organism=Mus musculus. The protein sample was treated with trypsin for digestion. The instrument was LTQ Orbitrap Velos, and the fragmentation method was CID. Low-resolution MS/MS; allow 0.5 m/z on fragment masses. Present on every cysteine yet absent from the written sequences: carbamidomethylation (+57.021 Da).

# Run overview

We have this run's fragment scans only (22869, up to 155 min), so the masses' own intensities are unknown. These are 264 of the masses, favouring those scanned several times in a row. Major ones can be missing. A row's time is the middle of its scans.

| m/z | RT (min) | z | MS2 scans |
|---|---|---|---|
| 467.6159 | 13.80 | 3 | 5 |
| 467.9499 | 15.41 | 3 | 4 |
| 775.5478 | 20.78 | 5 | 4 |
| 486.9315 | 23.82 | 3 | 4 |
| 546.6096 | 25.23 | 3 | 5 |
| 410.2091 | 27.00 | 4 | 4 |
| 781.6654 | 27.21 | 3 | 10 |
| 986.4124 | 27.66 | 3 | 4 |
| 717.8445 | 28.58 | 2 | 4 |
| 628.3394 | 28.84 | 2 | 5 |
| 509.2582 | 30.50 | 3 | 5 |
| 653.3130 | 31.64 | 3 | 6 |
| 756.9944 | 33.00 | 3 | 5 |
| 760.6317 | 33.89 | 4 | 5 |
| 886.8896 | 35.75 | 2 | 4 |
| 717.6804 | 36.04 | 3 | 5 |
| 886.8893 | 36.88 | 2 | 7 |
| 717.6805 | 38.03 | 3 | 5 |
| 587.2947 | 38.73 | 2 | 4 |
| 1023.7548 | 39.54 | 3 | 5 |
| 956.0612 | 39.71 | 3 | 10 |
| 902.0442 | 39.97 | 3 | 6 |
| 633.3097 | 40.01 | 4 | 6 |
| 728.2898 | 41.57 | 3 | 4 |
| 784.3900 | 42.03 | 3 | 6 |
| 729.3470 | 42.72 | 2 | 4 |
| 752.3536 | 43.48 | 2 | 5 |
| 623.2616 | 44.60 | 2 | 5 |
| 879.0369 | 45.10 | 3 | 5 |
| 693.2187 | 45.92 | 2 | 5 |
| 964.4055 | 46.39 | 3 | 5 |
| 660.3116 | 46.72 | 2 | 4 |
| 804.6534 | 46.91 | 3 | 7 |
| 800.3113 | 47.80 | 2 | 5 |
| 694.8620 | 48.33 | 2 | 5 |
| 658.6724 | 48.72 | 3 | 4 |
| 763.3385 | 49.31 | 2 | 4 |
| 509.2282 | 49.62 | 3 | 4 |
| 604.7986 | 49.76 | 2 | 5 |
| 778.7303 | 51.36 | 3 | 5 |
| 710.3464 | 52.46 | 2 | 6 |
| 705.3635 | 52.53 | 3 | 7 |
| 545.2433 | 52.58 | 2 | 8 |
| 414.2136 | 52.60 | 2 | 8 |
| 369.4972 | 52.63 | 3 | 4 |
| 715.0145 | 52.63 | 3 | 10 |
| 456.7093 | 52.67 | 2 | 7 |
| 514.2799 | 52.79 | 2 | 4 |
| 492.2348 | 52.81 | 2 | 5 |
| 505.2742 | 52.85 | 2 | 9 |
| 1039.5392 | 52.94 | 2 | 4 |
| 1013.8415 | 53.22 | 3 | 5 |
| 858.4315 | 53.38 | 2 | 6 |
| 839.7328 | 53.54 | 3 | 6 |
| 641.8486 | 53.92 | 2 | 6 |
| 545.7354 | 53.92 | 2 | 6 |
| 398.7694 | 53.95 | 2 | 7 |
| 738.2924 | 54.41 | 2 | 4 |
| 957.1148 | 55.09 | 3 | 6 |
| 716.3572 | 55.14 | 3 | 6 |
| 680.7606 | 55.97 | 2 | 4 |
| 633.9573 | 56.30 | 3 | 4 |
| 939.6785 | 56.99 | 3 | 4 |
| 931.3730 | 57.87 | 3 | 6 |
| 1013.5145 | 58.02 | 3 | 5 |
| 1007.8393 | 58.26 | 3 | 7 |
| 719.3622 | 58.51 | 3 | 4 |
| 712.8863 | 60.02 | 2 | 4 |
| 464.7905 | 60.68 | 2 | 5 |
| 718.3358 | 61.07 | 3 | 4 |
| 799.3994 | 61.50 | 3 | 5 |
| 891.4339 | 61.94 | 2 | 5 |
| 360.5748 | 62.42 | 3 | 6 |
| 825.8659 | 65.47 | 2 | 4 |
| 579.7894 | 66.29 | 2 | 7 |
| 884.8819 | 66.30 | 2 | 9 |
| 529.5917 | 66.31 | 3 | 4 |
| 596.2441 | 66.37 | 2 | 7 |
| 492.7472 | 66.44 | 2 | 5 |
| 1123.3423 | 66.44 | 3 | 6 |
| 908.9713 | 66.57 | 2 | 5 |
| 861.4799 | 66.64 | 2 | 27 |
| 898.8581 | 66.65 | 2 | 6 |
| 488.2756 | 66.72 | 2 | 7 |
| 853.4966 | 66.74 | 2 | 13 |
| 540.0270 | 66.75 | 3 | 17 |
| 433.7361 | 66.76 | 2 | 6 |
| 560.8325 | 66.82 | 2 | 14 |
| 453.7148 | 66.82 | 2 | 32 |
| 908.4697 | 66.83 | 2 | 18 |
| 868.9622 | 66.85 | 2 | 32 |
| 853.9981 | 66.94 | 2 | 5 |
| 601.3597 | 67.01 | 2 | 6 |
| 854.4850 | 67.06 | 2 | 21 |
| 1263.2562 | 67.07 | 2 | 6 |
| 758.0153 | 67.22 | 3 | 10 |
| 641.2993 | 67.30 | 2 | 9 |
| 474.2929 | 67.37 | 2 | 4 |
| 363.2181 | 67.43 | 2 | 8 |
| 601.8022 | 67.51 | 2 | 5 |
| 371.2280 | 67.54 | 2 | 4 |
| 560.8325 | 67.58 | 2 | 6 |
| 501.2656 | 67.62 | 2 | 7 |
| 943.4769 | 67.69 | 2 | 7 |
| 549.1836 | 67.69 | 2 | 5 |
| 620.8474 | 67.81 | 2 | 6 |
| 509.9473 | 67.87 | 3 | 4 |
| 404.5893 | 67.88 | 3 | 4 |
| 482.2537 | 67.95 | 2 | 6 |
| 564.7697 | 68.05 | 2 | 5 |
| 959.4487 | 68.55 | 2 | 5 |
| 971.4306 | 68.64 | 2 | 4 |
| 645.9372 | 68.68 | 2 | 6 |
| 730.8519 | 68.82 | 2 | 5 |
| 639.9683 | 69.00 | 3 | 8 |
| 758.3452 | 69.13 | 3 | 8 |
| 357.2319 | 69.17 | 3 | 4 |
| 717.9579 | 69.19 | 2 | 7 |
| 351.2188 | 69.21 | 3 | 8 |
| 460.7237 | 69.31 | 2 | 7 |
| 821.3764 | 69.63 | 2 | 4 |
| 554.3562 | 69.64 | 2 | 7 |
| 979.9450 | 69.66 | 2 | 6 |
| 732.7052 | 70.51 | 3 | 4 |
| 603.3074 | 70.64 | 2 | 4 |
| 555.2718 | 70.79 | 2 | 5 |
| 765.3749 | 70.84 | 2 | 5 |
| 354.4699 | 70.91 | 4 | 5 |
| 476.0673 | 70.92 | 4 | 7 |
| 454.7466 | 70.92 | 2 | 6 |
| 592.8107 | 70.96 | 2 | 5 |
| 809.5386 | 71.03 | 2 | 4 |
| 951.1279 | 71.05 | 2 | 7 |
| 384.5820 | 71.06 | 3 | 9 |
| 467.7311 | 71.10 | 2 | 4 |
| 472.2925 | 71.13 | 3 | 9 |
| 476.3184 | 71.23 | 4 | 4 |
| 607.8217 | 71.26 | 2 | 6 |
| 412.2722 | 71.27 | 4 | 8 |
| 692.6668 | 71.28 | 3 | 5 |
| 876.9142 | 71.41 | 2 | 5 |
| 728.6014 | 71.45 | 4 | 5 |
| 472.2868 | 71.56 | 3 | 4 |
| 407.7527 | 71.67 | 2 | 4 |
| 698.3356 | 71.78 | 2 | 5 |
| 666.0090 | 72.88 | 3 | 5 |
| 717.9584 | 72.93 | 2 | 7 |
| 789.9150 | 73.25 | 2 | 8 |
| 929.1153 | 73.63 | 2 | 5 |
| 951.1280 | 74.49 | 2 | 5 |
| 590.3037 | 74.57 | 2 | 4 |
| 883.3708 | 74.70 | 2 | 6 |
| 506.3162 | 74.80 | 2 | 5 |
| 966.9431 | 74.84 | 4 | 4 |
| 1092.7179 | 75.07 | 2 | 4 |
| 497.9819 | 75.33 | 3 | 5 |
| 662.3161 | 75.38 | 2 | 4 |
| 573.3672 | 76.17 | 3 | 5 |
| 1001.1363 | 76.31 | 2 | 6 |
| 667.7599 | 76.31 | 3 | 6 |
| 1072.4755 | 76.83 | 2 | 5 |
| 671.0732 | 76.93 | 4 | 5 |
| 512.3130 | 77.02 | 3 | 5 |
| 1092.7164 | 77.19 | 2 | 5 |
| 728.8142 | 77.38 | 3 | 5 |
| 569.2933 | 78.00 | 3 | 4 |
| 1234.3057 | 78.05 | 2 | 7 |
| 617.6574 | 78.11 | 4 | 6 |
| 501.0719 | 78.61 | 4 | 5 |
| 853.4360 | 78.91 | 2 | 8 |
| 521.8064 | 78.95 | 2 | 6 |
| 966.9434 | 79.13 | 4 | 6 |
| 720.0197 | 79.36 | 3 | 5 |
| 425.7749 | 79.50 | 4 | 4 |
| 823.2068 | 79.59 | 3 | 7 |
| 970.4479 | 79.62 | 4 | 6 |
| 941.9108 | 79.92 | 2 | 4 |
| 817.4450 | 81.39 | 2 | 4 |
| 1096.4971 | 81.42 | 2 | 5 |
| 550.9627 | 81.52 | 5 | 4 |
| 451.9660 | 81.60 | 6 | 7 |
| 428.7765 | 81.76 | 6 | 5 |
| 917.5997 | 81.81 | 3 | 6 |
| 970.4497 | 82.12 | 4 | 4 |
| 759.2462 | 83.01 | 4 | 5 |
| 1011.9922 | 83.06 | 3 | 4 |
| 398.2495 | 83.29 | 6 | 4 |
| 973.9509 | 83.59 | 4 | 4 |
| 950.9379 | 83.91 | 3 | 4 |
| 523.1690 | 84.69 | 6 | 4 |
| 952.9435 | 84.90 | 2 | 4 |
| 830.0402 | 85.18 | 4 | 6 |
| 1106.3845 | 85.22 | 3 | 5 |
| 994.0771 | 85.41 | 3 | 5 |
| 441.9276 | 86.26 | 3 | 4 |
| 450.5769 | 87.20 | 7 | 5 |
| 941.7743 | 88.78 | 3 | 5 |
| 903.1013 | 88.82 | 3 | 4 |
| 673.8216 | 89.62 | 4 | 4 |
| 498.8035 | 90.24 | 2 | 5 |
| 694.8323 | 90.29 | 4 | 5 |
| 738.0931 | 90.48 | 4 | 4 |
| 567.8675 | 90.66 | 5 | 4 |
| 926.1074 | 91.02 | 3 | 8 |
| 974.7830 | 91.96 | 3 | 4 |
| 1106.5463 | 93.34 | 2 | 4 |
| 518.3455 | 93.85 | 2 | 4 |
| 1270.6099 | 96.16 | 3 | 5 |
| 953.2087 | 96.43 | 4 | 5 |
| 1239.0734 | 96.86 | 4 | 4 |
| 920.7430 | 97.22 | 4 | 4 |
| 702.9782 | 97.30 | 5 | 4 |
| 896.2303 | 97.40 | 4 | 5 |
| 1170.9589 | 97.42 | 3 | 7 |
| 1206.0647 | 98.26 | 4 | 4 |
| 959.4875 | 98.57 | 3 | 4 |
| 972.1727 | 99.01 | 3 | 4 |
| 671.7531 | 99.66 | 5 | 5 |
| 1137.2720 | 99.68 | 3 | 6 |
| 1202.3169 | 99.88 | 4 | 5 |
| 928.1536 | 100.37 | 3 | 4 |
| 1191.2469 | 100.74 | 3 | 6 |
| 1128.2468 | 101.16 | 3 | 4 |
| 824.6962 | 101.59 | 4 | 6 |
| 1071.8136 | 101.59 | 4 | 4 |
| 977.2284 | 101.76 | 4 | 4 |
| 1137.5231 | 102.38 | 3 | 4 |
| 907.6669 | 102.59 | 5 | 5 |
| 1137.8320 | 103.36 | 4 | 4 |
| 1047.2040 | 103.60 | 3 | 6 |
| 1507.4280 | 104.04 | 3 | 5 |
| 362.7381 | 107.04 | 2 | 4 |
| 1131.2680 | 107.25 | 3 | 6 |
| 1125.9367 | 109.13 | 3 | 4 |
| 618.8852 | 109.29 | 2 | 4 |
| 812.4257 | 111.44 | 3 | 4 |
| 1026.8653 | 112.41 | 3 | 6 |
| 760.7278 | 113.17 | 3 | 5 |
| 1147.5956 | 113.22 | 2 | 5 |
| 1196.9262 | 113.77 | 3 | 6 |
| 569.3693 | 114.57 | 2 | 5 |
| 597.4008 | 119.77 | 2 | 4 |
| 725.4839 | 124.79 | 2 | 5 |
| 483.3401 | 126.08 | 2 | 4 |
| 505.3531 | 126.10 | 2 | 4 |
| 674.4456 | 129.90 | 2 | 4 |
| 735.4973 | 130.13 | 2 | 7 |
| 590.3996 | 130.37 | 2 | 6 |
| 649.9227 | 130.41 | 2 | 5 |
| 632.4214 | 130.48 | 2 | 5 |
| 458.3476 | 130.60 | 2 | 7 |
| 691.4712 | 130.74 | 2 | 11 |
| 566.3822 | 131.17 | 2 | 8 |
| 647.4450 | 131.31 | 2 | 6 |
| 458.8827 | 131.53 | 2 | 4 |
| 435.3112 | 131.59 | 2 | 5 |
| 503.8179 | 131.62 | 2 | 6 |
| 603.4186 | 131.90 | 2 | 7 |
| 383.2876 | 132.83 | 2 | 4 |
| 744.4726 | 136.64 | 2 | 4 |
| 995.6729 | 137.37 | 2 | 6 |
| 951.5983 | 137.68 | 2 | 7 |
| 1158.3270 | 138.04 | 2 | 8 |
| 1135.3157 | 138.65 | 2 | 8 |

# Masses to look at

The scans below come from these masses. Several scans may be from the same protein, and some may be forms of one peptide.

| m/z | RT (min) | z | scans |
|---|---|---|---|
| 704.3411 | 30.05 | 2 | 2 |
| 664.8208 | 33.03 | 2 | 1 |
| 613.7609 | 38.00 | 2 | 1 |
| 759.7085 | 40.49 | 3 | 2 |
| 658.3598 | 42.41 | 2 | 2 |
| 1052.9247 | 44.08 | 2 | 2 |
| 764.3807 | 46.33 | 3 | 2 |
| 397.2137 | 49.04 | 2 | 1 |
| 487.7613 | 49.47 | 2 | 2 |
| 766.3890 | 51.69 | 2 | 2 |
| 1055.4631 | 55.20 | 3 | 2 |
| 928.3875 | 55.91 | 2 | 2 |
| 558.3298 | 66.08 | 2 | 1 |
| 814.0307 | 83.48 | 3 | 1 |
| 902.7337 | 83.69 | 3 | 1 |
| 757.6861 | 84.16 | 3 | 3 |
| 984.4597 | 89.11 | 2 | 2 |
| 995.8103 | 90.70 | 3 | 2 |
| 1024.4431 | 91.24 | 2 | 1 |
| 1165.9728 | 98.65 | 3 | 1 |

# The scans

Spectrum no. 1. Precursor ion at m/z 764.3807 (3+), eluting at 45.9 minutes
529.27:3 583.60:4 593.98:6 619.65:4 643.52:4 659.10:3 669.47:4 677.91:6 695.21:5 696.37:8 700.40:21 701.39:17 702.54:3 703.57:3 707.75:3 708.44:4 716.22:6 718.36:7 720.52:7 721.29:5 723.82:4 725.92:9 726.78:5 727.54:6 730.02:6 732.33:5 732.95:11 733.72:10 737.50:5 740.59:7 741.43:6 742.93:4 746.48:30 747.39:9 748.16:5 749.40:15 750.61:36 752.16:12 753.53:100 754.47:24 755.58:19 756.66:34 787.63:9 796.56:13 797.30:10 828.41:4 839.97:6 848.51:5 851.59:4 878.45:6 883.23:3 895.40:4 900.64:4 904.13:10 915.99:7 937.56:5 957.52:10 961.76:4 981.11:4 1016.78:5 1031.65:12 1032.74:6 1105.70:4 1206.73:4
Leading candidate: TKPQQPAGEPATQEQPTPE[Methyl]SR
Estimated confidence: 35%
Next best: anything else (65%)
Assignments: 593.98 y10(2+); 677.91 y12(2+); 700.40 y6; 787.63 b15-H2O(2+); 796.56 b15(2+); 828.41 y7; 937.56 b9; 957.52 y8; 1031.65 y19(2+); 1105.70 b11; 1206.73 b12

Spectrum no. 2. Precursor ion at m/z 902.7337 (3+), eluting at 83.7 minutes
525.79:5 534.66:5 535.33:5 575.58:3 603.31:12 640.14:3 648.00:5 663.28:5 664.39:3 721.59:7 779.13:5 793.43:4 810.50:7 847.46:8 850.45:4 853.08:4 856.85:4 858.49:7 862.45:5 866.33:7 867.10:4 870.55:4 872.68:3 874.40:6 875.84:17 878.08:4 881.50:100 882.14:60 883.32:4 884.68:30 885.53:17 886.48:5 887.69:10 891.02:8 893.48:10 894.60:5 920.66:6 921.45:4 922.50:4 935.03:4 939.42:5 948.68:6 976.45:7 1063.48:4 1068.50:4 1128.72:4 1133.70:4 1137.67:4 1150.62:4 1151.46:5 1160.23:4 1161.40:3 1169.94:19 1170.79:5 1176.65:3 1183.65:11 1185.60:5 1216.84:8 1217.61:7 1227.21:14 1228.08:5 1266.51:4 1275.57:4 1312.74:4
Leading candidate: RPDYAPM[Oxidation]ESSDEEDEEFQFIKK
Estimated confidence: 99%
Assignments: 603.31 b5; 810.50 y6; 847.46 b7; 884.68 b15(2+); 976.45 b8; 1063.48 b9; 1068.50 y8; 1150.62 b10; 1169.94 y19(2+); 1183.65 y9; 1227.21 y20(2+); 1275.57 y21(2+); 1312.74 y10

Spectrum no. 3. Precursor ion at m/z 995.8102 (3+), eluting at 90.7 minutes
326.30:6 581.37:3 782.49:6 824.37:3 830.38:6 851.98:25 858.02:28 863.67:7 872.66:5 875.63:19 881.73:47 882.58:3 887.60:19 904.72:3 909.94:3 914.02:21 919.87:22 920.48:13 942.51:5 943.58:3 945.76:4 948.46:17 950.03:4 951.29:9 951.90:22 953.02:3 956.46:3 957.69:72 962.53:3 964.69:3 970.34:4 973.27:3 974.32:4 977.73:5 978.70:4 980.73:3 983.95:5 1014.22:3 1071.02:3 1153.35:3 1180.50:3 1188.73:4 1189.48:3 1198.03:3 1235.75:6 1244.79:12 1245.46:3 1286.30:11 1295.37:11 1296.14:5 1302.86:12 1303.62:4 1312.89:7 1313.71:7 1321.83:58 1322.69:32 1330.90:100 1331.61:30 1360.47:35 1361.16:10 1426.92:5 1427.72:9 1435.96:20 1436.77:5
Leading candidate: unidentified

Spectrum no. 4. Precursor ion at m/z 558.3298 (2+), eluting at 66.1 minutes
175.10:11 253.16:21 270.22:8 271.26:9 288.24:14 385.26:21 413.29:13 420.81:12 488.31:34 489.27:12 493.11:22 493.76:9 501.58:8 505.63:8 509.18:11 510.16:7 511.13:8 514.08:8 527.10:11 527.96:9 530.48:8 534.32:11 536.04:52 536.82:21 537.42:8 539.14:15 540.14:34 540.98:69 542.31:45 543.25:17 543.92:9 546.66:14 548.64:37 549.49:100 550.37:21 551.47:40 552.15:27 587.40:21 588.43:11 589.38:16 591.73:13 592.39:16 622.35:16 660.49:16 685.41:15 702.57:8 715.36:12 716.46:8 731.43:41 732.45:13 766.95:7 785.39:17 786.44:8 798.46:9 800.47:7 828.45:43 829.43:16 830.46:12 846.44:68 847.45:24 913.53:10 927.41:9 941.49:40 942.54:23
Leading candidate: RLN[Deamidated]SLVGSLR
Estimated confidence: 35%
Next best: anything else (65%)
Assignments: 175.10 y1; 253.16 b2-NH3; 270.22 b2; 288.24 y2; 385.26 b3; 549.49 parent-H2O(2+); 731.43 y7; 732.45 y7 M+1; 800.47 a8; 828.45 b8; 846.44 y8; 847.45 y8 M+1; 913.53 a9; 941.49 b9

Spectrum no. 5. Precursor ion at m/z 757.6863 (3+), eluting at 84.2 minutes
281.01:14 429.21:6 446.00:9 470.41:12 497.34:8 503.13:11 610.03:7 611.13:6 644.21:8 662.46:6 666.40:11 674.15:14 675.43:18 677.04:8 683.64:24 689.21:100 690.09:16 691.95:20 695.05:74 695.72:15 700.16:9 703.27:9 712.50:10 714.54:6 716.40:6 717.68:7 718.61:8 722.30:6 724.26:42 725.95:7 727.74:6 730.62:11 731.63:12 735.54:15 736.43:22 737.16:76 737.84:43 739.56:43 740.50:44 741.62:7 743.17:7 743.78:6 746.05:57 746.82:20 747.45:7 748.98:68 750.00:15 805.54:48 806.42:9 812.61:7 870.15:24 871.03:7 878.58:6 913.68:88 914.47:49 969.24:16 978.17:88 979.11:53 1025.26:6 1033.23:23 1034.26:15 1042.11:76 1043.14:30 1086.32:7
Leading candidate: TSQESELNNM[Oxidation]QDLVEDFKK
Estimated confidence: 99%
Assignments: 429.21 b4-NH3; 446.00 b4; 497.34 y8(2+); 644.21 b6-H2O; 666.40 y5; 691.95 y11(2+); 695.05 y17(3+); 724.26 y18(3+); 748.98 y12(2+); 805.54 y13(2+); 870.15 y14(2+); 878.58 y7; 913.68 y15(2+); 978.17 y16(2+); 1033.23 y17-H2O(2+); 1042.11 y17(2+)

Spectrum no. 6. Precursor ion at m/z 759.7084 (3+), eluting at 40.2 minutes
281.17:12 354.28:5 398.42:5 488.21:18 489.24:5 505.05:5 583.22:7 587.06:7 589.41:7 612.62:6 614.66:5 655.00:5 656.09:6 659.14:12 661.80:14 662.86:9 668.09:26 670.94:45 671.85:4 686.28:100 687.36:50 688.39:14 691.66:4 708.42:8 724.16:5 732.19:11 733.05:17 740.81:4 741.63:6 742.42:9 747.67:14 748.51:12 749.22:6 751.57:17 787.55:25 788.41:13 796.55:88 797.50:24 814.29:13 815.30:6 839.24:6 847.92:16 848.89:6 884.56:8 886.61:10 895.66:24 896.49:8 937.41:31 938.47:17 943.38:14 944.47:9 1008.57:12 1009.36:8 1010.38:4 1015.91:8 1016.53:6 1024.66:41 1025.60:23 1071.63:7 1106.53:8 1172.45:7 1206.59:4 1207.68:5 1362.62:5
Leading candidate: TKPQQPAGEPATQEQPTPESR
Estimated confidence: 99%
Assignments: 488.21 y4; 489.24 y4 M+1; 583.22 b5; 661.80 y12-H2O(2+); 668.09 b13(2+); 670.94 y12(2+); 686.28 y6; 687.36 y6 M+1; 732.19 b14(2+); 787.55 b15-H2O(2+); 796.55 b15(2+); 814.29 y7; 815.30 y7 M+1; 847.92 y16(2+); 886.61 b17-H2O(2+); 895.66 b17(2+); 937.41 b9; 938.47 b9 M+1; 943.38 y8; 944.47 y8 M+1; 1008.57 b19(2+); 1015.91 y19-NH3(2+) or y19-H2O(2+); 1024.66 y19(2+); 1172.45 y10; 1206.59 b12

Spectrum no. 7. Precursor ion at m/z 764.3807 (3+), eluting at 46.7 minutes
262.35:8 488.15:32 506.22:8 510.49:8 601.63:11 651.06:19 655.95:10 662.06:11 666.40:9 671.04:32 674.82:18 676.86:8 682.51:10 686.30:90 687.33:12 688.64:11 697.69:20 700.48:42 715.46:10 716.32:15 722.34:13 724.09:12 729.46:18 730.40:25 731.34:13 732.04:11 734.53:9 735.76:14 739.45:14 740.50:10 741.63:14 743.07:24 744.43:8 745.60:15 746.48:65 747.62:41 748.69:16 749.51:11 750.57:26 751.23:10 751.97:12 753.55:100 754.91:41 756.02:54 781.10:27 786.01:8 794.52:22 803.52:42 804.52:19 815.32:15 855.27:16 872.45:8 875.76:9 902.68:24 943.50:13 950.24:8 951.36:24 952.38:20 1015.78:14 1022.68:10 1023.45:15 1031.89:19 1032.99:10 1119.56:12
Compared with scan 6, the neutral mass is about 14.02 Da heavier. Shared peaks include that scan's y4, y6, y8 and y12(2+). Shifted by that mass, divided by the ion's charge: scan 6's b9 to 951.36, b13(2+) to 674.82, b14(2+) to 739.45, b15(2+) to 803.52, b17(2+) to 902.68.
Leading candidate: TKPQQPAGE[Methyl]PATQEQPTPESR
Estimated confidence: 80%
Next best: anything else (20%)
Assignments: 488.15 y4; 671.04 y12(2+); 674.82 b13(2+); 686.30 y6; 687.33 y6 M+1; 739.45 b14(2+); 751.23 b7; 794.52 b15-H2O(2+); 803.52 b15(2+); 902.68 b17(2+); 943.50 y8; 951.36 b9; 1015.78 b19(2+); 1031.89 y19(2+); 1119.56 b11

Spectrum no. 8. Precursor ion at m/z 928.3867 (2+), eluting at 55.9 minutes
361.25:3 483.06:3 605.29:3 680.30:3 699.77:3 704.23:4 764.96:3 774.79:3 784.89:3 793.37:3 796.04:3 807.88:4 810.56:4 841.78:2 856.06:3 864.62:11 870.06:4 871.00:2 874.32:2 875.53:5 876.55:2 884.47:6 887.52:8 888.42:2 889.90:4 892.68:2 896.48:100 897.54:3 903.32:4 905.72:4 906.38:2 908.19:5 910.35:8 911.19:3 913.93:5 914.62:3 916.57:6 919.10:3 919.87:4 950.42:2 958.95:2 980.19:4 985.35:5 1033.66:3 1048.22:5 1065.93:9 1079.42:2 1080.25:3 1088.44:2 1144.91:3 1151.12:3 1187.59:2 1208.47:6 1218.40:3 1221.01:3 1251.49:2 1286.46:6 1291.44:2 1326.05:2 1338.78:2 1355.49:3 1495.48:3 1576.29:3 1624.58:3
Leading candidate: KNEEM[Oxidation]EVM[Oxidation]EVEDEGR
Estimated confidence: 90%
Assignments: 361.25 y3; 483.06 b4-H2O; 605.29 y5; 704.23 y6; 864.62 y14(2+); 980.19 y8; 1079.42 y9; 1208.47 y10; 1251.49 b10; 1355.49 y11; 1495.48 b12; 1624.58 b13

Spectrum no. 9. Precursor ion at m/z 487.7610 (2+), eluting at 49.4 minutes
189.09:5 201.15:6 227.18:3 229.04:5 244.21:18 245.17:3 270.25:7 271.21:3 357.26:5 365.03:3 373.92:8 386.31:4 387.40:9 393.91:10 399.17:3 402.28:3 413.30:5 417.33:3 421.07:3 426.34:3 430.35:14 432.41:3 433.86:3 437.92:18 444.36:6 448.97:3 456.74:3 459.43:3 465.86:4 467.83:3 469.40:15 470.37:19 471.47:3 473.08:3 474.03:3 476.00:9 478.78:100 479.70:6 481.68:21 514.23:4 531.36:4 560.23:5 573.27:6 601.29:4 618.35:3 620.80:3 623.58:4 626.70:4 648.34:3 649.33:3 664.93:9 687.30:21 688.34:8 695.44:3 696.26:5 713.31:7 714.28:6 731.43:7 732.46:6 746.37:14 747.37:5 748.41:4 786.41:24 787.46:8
Leading candidate: STVNESLPK
Estimated confidence: 99%
Assignments: 189.09 b2; 227.18 y2-NH3; 244.21 y2; 270.25 b3-H2O; 357.26 y3; 393.91 y7(2+); 402.28 b4; 426.34 y4-H2O; 478.78 parent-H2O(2+); 514.23 b5-NH3; 531.36 b5; 573.27 y5; 601.29 b6-NH3; 618.35 b6; 687.30 y6; 688.34 y6 M+1; 713.31 b7-H2O; 731.43 b7; 786.41 y7; 787.46 y7 M+1

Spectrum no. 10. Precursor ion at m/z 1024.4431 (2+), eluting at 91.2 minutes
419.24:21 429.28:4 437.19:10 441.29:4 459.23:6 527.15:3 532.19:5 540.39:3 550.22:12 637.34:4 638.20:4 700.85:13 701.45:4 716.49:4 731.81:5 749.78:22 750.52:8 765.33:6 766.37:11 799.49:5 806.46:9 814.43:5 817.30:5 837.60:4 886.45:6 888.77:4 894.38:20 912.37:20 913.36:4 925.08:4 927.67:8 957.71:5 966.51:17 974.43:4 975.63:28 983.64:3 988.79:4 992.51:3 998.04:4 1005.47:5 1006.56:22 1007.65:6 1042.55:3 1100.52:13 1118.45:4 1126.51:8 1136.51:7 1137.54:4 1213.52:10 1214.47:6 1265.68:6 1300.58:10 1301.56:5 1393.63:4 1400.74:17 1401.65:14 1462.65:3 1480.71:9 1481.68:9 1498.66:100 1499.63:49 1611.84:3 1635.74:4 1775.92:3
Leading candidate: EFCIPTSSTIEQQNS[Phospho]AR
Estimated confidence: 95%
Assignments: 419.24 b3-H2O; 429.28 y4-H3PO4; 437.19 b3; 527.15 y4; 532.19 b4-H2O; 550.22 b4; 637.34 y5-H2O; 638.20 y5-NH3; 700.85 y13-H3PO4(2+); 749.78 y13(2+); 765.33 y6-H2O; 766.37 y6-NH3; 806.46 y14(2+); 814.43 y7-H3PO4; 817.30 b7-H2O; 837.60 y15-H3PO4(2+); 886.45 y15(2+); 894.38 y7-H2O or a8; 912.37 y7; 913.36 y7 M+1; 975.63 parent-H3PO4(2+); 1005.47 b9-H2O; 1118.45 b10-H2O; 1126.51 y9; 1136.51 b10; 1137.54 b10 M+1; 1213.52 y10; 1214.47 y10 M+1; 1265.68 b11; 1300.58 y11; 1301.56 y11 M+1; 1393.63 b12; 1400.74 y13-H3PO4; 1401.65 y12; 1480.71 y13-H2O; 1498.66 y13; 1499.63 y13 M+1; 1611.84 y14; 1635.74 b14; 1775.92 b16-H3PO4

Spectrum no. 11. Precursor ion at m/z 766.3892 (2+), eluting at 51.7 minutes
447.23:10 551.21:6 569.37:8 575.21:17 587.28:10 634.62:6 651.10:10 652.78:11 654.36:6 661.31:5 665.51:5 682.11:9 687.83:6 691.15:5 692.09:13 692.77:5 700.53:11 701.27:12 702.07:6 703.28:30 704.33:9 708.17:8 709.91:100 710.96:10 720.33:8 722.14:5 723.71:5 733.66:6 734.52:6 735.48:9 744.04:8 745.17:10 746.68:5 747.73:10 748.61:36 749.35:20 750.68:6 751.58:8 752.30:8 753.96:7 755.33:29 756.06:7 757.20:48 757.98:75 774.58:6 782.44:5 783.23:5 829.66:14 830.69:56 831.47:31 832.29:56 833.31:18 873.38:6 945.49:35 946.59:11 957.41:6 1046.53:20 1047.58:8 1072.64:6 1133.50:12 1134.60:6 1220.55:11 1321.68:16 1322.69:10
Leading candidate: IPTSSTIEQQNSAR
Estimated confidence: 99%
Assignments: 447.23 y4; 569.37 b6-H2O; 575.21 y5; 587.28 b6; 661.31 y12(2+); 700.53 b7; 703.28 y6; 704.33 y6 M+1; 709.91 y13(2+); 757.20 parent-H2O(2+); 829.66 b8; 832.29 y7; 833.31 y7 M+1; 945.49 y8; 946.59 y8 M+1; 957.41 b9; 1046.53 y9; 1047.58 y9 M+1; 1133.50 y10; 1134.60 y10 M+1; 1220.55 y11; 1321.68 y12; 1322.69 y12 M+1

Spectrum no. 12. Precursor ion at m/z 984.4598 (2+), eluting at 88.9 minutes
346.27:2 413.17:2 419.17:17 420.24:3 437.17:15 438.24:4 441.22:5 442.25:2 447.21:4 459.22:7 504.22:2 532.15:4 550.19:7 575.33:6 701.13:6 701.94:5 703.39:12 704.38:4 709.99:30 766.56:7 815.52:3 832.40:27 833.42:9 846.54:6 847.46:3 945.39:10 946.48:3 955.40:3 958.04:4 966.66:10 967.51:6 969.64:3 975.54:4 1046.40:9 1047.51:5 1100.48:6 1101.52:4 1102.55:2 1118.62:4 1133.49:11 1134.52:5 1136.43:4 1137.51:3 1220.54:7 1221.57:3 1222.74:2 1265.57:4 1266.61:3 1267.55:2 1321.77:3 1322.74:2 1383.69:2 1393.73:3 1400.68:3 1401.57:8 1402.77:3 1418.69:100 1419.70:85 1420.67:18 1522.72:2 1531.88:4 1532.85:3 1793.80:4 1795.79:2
Against scan 10, this peptide measures about 79.97 Da lighter. Recurring here: scan 10's b3, b4, b10, b11 and b12. Shifted by that mass: that scan's y4 to 447.21, y7 to 832.40, y9 to 1046.40, y10 to 1133.49, y11 to 1220.54.
Leading candidate: EFCIPTSSTIEQQNSAR
Estimated confidence: 99%
Assignments: 419.17 b3-H2O; 420.24 b3-H2O M+1; 437.17 b3; 438.24 b3 M+1; 447.21 y4; 532.15 b4-H2O; 550.19 b4; 575.33 y5; 703.39 y6; 704.38 y6 M+1; 709.99 y13(2+); 766.56 y14(2+); 832.40 y7; 833.42 y7 M+1; 846.54 y15(2+); 945.39 y8; 946.48 y8 M+1; 975.54 parent-H2O(2+); 1046.40 y9; 1047.51 y9 M+1; 1118.62 b10-H2O; 1133.49 y10; 1134.52 y10 M+1; 1136.43 b10; 1137.51 b10 M+1; 1220.54 y11; 1221.57 y11 M+1; 1265.57 b11; 1266.61 b11 M+1; 1393.73 b12; 1400.68 y13-H2O; 1401.57 y13-NH3; 1402.77 y13-NH3 M+1; 1418.69 y13; 1419.70 y13 M+1; 1531.88 y14; 1532.85 y14 M+1; 1793.80 b16

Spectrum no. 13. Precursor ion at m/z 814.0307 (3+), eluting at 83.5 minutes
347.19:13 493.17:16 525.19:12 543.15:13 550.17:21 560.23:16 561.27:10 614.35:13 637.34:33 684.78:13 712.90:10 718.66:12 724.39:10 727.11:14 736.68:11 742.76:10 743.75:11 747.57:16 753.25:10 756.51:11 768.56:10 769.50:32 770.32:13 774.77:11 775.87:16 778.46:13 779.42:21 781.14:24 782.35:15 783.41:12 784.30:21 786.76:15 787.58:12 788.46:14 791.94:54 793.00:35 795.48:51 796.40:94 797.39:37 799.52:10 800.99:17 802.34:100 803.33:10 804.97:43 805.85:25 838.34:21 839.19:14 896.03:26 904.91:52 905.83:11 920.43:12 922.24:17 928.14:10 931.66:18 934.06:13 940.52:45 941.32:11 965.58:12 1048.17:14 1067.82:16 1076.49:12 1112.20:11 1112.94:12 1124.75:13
Leading candidate: SISSSVAGNSGGYGGSSFGGSSGFGGGR
Estimated confidence: 90%
Assignments: 493.17 y5; 550.17 y6; 637.34 y15(2+) or y7; 684.78 b16(2+); 718.66 y16(2+); 724.39 y8; 775.87 y18(2+); 802.34 b18(2+); 838.34 y10; 839.19 y10 M+1; 904.91 y21(2+); 940.52 y22(2+); 1048.17 b24(2+); 1076.49 b25(2+)

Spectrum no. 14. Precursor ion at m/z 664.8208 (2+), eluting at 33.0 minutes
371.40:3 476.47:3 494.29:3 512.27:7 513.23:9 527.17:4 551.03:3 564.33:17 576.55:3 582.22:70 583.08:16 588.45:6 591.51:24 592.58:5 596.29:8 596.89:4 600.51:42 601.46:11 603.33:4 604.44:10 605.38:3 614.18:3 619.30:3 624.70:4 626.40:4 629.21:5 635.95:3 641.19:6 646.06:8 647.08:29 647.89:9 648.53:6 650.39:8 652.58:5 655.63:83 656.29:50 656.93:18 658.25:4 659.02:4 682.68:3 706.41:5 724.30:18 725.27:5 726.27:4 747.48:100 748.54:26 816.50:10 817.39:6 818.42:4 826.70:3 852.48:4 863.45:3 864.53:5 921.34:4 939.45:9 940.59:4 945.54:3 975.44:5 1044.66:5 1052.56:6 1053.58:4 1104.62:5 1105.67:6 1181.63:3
Leading candidate: HSELDPHPSGPR
Estimated confidence: 98%
Assignments: 513.23 y5; 564.33 b5-H2O; 582.22 b5; 583.08 b5 M+1; 650.39 y6; 655.63 parent-H2O(2+); 747.48 y7; 748.54 y7 M+1; 816.50 b7; 817.39 b7 M+1; 975.44 y9; 1104.62 y10

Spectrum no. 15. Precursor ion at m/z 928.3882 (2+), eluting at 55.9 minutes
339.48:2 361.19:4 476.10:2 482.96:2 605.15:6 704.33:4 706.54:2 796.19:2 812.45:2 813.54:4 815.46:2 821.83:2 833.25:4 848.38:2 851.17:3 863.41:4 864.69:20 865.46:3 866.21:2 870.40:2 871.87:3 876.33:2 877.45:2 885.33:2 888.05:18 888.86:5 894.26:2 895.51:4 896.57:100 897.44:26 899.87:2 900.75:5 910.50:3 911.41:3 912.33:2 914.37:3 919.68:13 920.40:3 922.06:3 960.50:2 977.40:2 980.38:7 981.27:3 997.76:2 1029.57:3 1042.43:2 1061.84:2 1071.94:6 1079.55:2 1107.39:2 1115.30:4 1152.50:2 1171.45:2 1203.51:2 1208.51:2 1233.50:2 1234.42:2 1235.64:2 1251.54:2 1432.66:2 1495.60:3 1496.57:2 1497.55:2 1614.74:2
The same precursor as scan 8 and at about the same time. Shared peaks include scan 8's b10, b12, y3, y6, y8, y9 and y14(2+).
Leading candidate: KNEEM[Oxidation]EVM[Oxidation]EVEDEGR
Estimated confidence: 99%
Assignments: 361.19 y3; 476.10 y4; 704.33 y6; 833.25 y7; 864.69 y14(2+); 876.33 b7; 877.45 b7 M+1; 919.68 parent-H2O(2+); 980.38 y8; 981.27 y8 M+1; 1079.55 y9; 1233.50 b10-H2O; 1234.42 b10-NH3; 1251.54 b10; 1495.60 b12; 1496.57 b12 M+1

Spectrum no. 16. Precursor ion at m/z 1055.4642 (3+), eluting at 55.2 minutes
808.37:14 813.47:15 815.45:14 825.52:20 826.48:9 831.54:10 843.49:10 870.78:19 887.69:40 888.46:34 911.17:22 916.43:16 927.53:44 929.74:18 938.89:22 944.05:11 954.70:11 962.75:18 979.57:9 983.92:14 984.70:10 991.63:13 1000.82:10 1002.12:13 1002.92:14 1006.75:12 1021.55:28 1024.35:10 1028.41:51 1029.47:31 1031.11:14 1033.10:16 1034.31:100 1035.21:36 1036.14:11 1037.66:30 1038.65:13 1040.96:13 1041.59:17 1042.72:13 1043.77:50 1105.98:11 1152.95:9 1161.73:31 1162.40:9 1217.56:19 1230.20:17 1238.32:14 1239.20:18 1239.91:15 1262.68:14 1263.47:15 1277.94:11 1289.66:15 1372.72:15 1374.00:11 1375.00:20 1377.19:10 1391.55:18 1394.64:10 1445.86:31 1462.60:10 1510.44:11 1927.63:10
Leading candidate: TNSDSALHQSTM[Oxidation]TPSQAESFTGGSQDAHQK
Estimated confidence: 99%
Assignments: 808.37 b8-H2O; 813.47 y7; 887.69 b17(2+) or y25(3+); 927.53 y9; 938.89 y18(2+); 954.70 b9; 1028.41 y10; 1029.47 y10 M+1; 1041.59 b10; 1042.72 b10 M+1; 1105.98 y21(2+); 1262.68 y12; 1289.66 b12; 1372.72 b13-H2O; 1377.19 b27(2+); 1391.55 y13; 1445.86 b28(2+); 1462.60 y14

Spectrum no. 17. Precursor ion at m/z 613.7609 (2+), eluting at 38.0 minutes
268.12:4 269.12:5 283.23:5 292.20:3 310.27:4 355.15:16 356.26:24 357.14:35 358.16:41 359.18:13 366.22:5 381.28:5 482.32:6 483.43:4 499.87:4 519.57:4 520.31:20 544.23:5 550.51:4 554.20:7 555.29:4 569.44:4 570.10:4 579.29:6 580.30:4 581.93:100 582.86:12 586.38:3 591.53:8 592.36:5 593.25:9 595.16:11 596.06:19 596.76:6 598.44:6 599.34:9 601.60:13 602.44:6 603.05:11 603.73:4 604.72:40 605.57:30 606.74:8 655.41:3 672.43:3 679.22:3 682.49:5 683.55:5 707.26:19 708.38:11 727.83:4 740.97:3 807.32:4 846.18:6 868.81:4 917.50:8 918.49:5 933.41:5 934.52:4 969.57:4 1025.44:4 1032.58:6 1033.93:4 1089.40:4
Leading candidate: HGDAYYPEM[Oxidation]K
Estimated confidence: 99%
Assignments: 292.20 b3-H2O; 310.27 b3; 381.28 b4; 520.31 y4; 544.23 b5; 604.72 parent-H2O(2+); 707.26 b6; 708.38 b6 M+1; 917.50 y7; 918.49 y7 M+1; 933.41 b8; 934.52 b8 M+1; 1032.58 y8; 1089.40 y9

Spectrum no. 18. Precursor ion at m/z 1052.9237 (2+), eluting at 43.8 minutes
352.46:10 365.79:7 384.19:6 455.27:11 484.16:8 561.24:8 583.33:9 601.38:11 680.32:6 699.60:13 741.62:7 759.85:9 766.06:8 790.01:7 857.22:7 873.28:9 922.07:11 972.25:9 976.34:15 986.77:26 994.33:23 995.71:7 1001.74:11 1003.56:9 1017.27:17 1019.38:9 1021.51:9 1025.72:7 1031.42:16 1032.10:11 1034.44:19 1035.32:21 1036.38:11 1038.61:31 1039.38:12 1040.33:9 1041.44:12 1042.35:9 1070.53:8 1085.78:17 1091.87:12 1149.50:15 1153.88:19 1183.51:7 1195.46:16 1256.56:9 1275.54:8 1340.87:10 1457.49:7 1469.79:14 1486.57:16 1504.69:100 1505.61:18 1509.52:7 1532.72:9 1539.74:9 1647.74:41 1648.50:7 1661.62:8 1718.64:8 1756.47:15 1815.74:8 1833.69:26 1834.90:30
Leading candidate: EQE[Methyl]AEPEEQEEDSSSDPR
Estimated confidence: 20%
Next best: EQEAE[Methyl]PEEQEEDSSSDPR (15%); anything else (65%)
Positional isomers that this scan does not fully resolve.
Assignments under the best match: 384.19 b3-NH3; 455.27 b4-NH3; 561.24 y5; 583.33 b5-H2O; 601.38 b5; 680.32 b6-H2O; 1021.51 y9; 1149.50 y10; 1195.46 b10-H2O; 1457.49 b12; 1486.57 y13-H2O; 1504.69 y13; 1505.61 y13 M+1; 1718.64 b15; 1815.74 b16-H2O; 1833.69 b16

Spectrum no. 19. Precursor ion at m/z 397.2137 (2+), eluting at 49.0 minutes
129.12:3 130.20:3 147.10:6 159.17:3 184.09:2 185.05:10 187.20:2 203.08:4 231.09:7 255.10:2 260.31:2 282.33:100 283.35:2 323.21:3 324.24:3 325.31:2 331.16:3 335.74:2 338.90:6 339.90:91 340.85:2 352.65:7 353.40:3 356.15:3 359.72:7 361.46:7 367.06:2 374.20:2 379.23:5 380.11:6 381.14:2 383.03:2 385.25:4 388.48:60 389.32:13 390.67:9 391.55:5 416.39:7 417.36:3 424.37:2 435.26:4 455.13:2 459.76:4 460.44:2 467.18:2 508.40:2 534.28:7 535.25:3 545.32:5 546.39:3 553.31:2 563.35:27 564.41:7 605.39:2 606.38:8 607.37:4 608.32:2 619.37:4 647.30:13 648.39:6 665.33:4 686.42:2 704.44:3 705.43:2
Leading candidate: QGYGQIK
Estimated confidence: 85%
Next best: anything else (15%)
Assignments: 129.12 y1-H2O; 147.10 y1; 260.31 y2; 331.16 b3-H2O; 388.48 parent-H2O(2+); 534.28 b5; 535.25 b5 M+1; 647.30 b6; 665.33 y6

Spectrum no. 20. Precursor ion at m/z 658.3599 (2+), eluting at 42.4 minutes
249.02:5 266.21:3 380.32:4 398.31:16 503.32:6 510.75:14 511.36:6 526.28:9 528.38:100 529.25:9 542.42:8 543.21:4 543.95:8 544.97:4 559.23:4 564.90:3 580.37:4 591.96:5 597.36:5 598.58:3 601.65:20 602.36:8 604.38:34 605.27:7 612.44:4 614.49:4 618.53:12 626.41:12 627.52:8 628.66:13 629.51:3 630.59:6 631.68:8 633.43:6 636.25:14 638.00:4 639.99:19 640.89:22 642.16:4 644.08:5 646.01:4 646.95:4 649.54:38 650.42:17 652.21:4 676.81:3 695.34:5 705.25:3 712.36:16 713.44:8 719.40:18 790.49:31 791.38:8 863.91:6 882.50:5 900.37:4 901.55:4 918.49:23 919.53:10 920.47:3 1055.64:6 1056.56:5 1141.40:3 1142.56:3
Leading candidate: IFHQADTSLKR
Estimated confidence: 99%
Assignments: 380.32 b3-H2O; 398.31 b3 or y3-H2O; 503.32 y4; 526.28 b4; 528.38 y9(2+); 580.37 b5-NH3; 597.36 b5; 604.38 y5; 605.27 y5 M+1; 649.54 parent-H2O(2+); 695.34 b6-NH3; 712.36 b6; 713.44 b6 M+1; 719.40 y6; 790.49 y7; 791.38 y7 M+1; 882.50 b8-H2O; 900.37 b8; 901.55 y8-NH3; 918.49 y8; 919.53 y8 M+1; 1055.64 y9; 1056.56 y9 M+1

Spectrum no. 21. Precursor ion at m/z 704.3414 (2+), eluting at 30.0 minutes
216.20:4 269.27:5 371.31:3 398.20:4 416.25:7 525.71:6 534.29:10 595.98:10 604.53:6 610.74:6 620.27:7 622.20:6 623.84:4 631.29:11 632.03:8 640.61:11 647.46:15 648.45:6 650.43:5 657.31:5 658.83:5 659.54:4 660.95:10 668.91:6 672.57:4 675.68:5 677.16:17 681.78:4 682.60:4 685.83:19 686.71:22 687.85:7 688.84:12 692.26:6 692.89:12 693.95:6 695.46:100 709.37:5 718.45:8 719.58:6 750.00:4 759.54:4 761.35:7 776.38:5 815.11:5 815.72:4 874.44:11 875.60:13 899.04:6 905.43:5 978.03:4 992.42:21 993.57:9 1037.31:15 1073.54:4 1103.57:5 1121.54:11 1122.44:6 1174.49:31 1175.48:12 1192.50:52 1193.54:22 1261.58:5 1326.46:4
Leading candidate: SKAESEELYHSK
Estimated confidence: 99%
Assignments: 269.27 b3-H2O; 371.31 y3; 398.20 b4-H2O; 416.25 b4; 534.29 y4; 631.29 b11(2+); 647.46 y5; 648.45 y5 M+1; 660.95 y11(2+); 695.46 parent-H2O(2+); 761.35 b7; 776.38 y6; 874.44 b8; 905.43 y7; 992.42 y8; 993.57 y8 M+1; 1037.31 b9; 1103.57 y9-H2O; 1121.54 y9; 1122.44 y9 M+1; 1174.49 b10; 1175.48 b10 M+1; 1192.50 y10; 1193.54 y10 M+1; 1261.58 b11

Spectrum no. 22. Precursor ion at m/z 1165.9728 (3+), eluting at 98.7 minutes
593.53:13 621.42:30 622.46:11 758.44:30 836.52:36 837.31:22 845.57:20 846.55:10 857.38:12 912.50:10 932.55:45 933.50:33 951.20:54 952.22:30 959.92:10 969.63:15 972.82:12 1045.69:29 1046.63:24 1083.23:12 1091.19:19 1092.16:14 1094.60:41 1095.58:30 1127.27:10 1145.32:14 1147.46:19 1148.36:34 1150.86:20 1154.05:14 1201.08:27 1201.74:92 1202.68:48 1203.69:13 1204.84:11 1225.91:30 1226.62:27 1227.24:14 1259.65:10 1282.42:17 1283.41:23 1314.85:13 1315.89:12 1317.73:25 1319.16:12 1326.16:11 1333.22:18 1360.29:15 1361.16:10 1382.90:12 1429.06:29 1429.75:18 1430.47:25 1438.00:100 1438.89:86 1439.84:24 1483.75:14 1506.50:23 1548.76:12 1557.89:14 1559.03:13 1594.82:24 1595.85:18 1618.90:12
Leading candidate: no reliable match

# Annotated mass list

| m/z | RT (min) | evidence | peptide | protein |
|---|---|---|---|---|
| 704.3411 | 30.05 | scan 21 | SKAESEELYHSK | Krt2 (or a close relative), a contaminant |
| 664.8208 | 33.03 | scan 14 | HSELDPHPSGPR | Snph |
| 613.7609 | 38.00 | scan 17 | HGDAYYPEM[Oxidation]K | Pak5 |
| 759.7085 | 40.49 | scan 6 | TKPQQPAGEPATQEQPTPESR | Rph3a |
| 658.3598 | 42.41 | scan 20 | IFHQADTSLKR | Acsl6 |
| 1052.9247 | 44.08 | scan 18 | EQE[Methyl]AEPEEQEEDSSSDPR (only a guess) | Mfap1a, if the peptide is right |
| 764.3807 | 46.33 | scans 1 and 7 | TKPQQPAGE[Methyl]PATQEQPTPESR (uncertain) | Rph3a, if the peptide is right |
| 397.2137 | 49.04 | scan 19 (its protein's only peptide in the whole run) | QGYGQIK | Itprip (rests on one peptide) |
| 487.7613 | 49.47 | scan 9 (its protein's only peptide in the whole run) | STVNESLPK | Reps2 (rests on one peptide) |
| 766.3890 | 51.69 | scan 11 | IPTSSTIEQQNSAR | Oprm1 |
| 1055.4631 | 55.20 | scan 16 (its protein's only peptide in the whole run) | TNSDSALHQSTM[Oxidation]TPSQAESFTGGSQDAHQK | Crtc1 (rests on one peptide) |
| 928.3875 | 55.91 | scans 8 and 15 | KNEEM[Oxidation]EVM[Oxidation]EVEDEGR | Mfap1a |
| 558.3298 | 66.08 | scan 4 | RLN[Deamidated]SLVGSLR (only a guess) | Fsip2, if the peptide is right |
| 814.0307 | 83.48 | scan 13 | SISSSVAGNSGGYGGSSFGGSSGFGGGR | Krt2 (or a close relative), a contaminant |
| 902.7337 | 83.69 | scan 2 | RPDYAPM[Oxidation]ESSDEEDEEFQFIKK | Mfap1a |
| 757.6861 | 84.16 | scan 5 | TSQESELNNM[Oxidation]QDLVEDFKK | Krt2 (or a close relative), a contaminant |
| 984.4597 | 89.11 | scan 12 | EFCIPTSSTIEQQNSAR | Oprm1 |
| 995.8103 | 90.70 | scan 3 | unknown | - |
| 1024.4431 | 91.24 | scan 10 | EFCIPTSSTIEQQNS[Phospho]AR | Oprm1 |
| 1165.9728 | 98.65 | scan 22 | unknown | - |

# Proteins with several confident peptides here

- Scans 2, 8 and 15: 2 peptides of Microfibrillar-associated protein 1A (Mfap1a, C0HKD8). These scans cover residues 44-65 and 160-174 of its 439 residues. Scan 18 may belong here too.
- Scans 5, 13 and 21: 3 peptides of Keratin, type II cytoskeletal 2 epidermal (Krt2, Q3TTY5), a common contaminant. These scans cover residues 73-100, 269-287 and 384-395 of its 707 residues.
- Scans 10, 11 and 12: 2 peptides of Mu-type opioid receptor (Oprm1, P42866). These scans cover residues 349-365 of its 398 residues.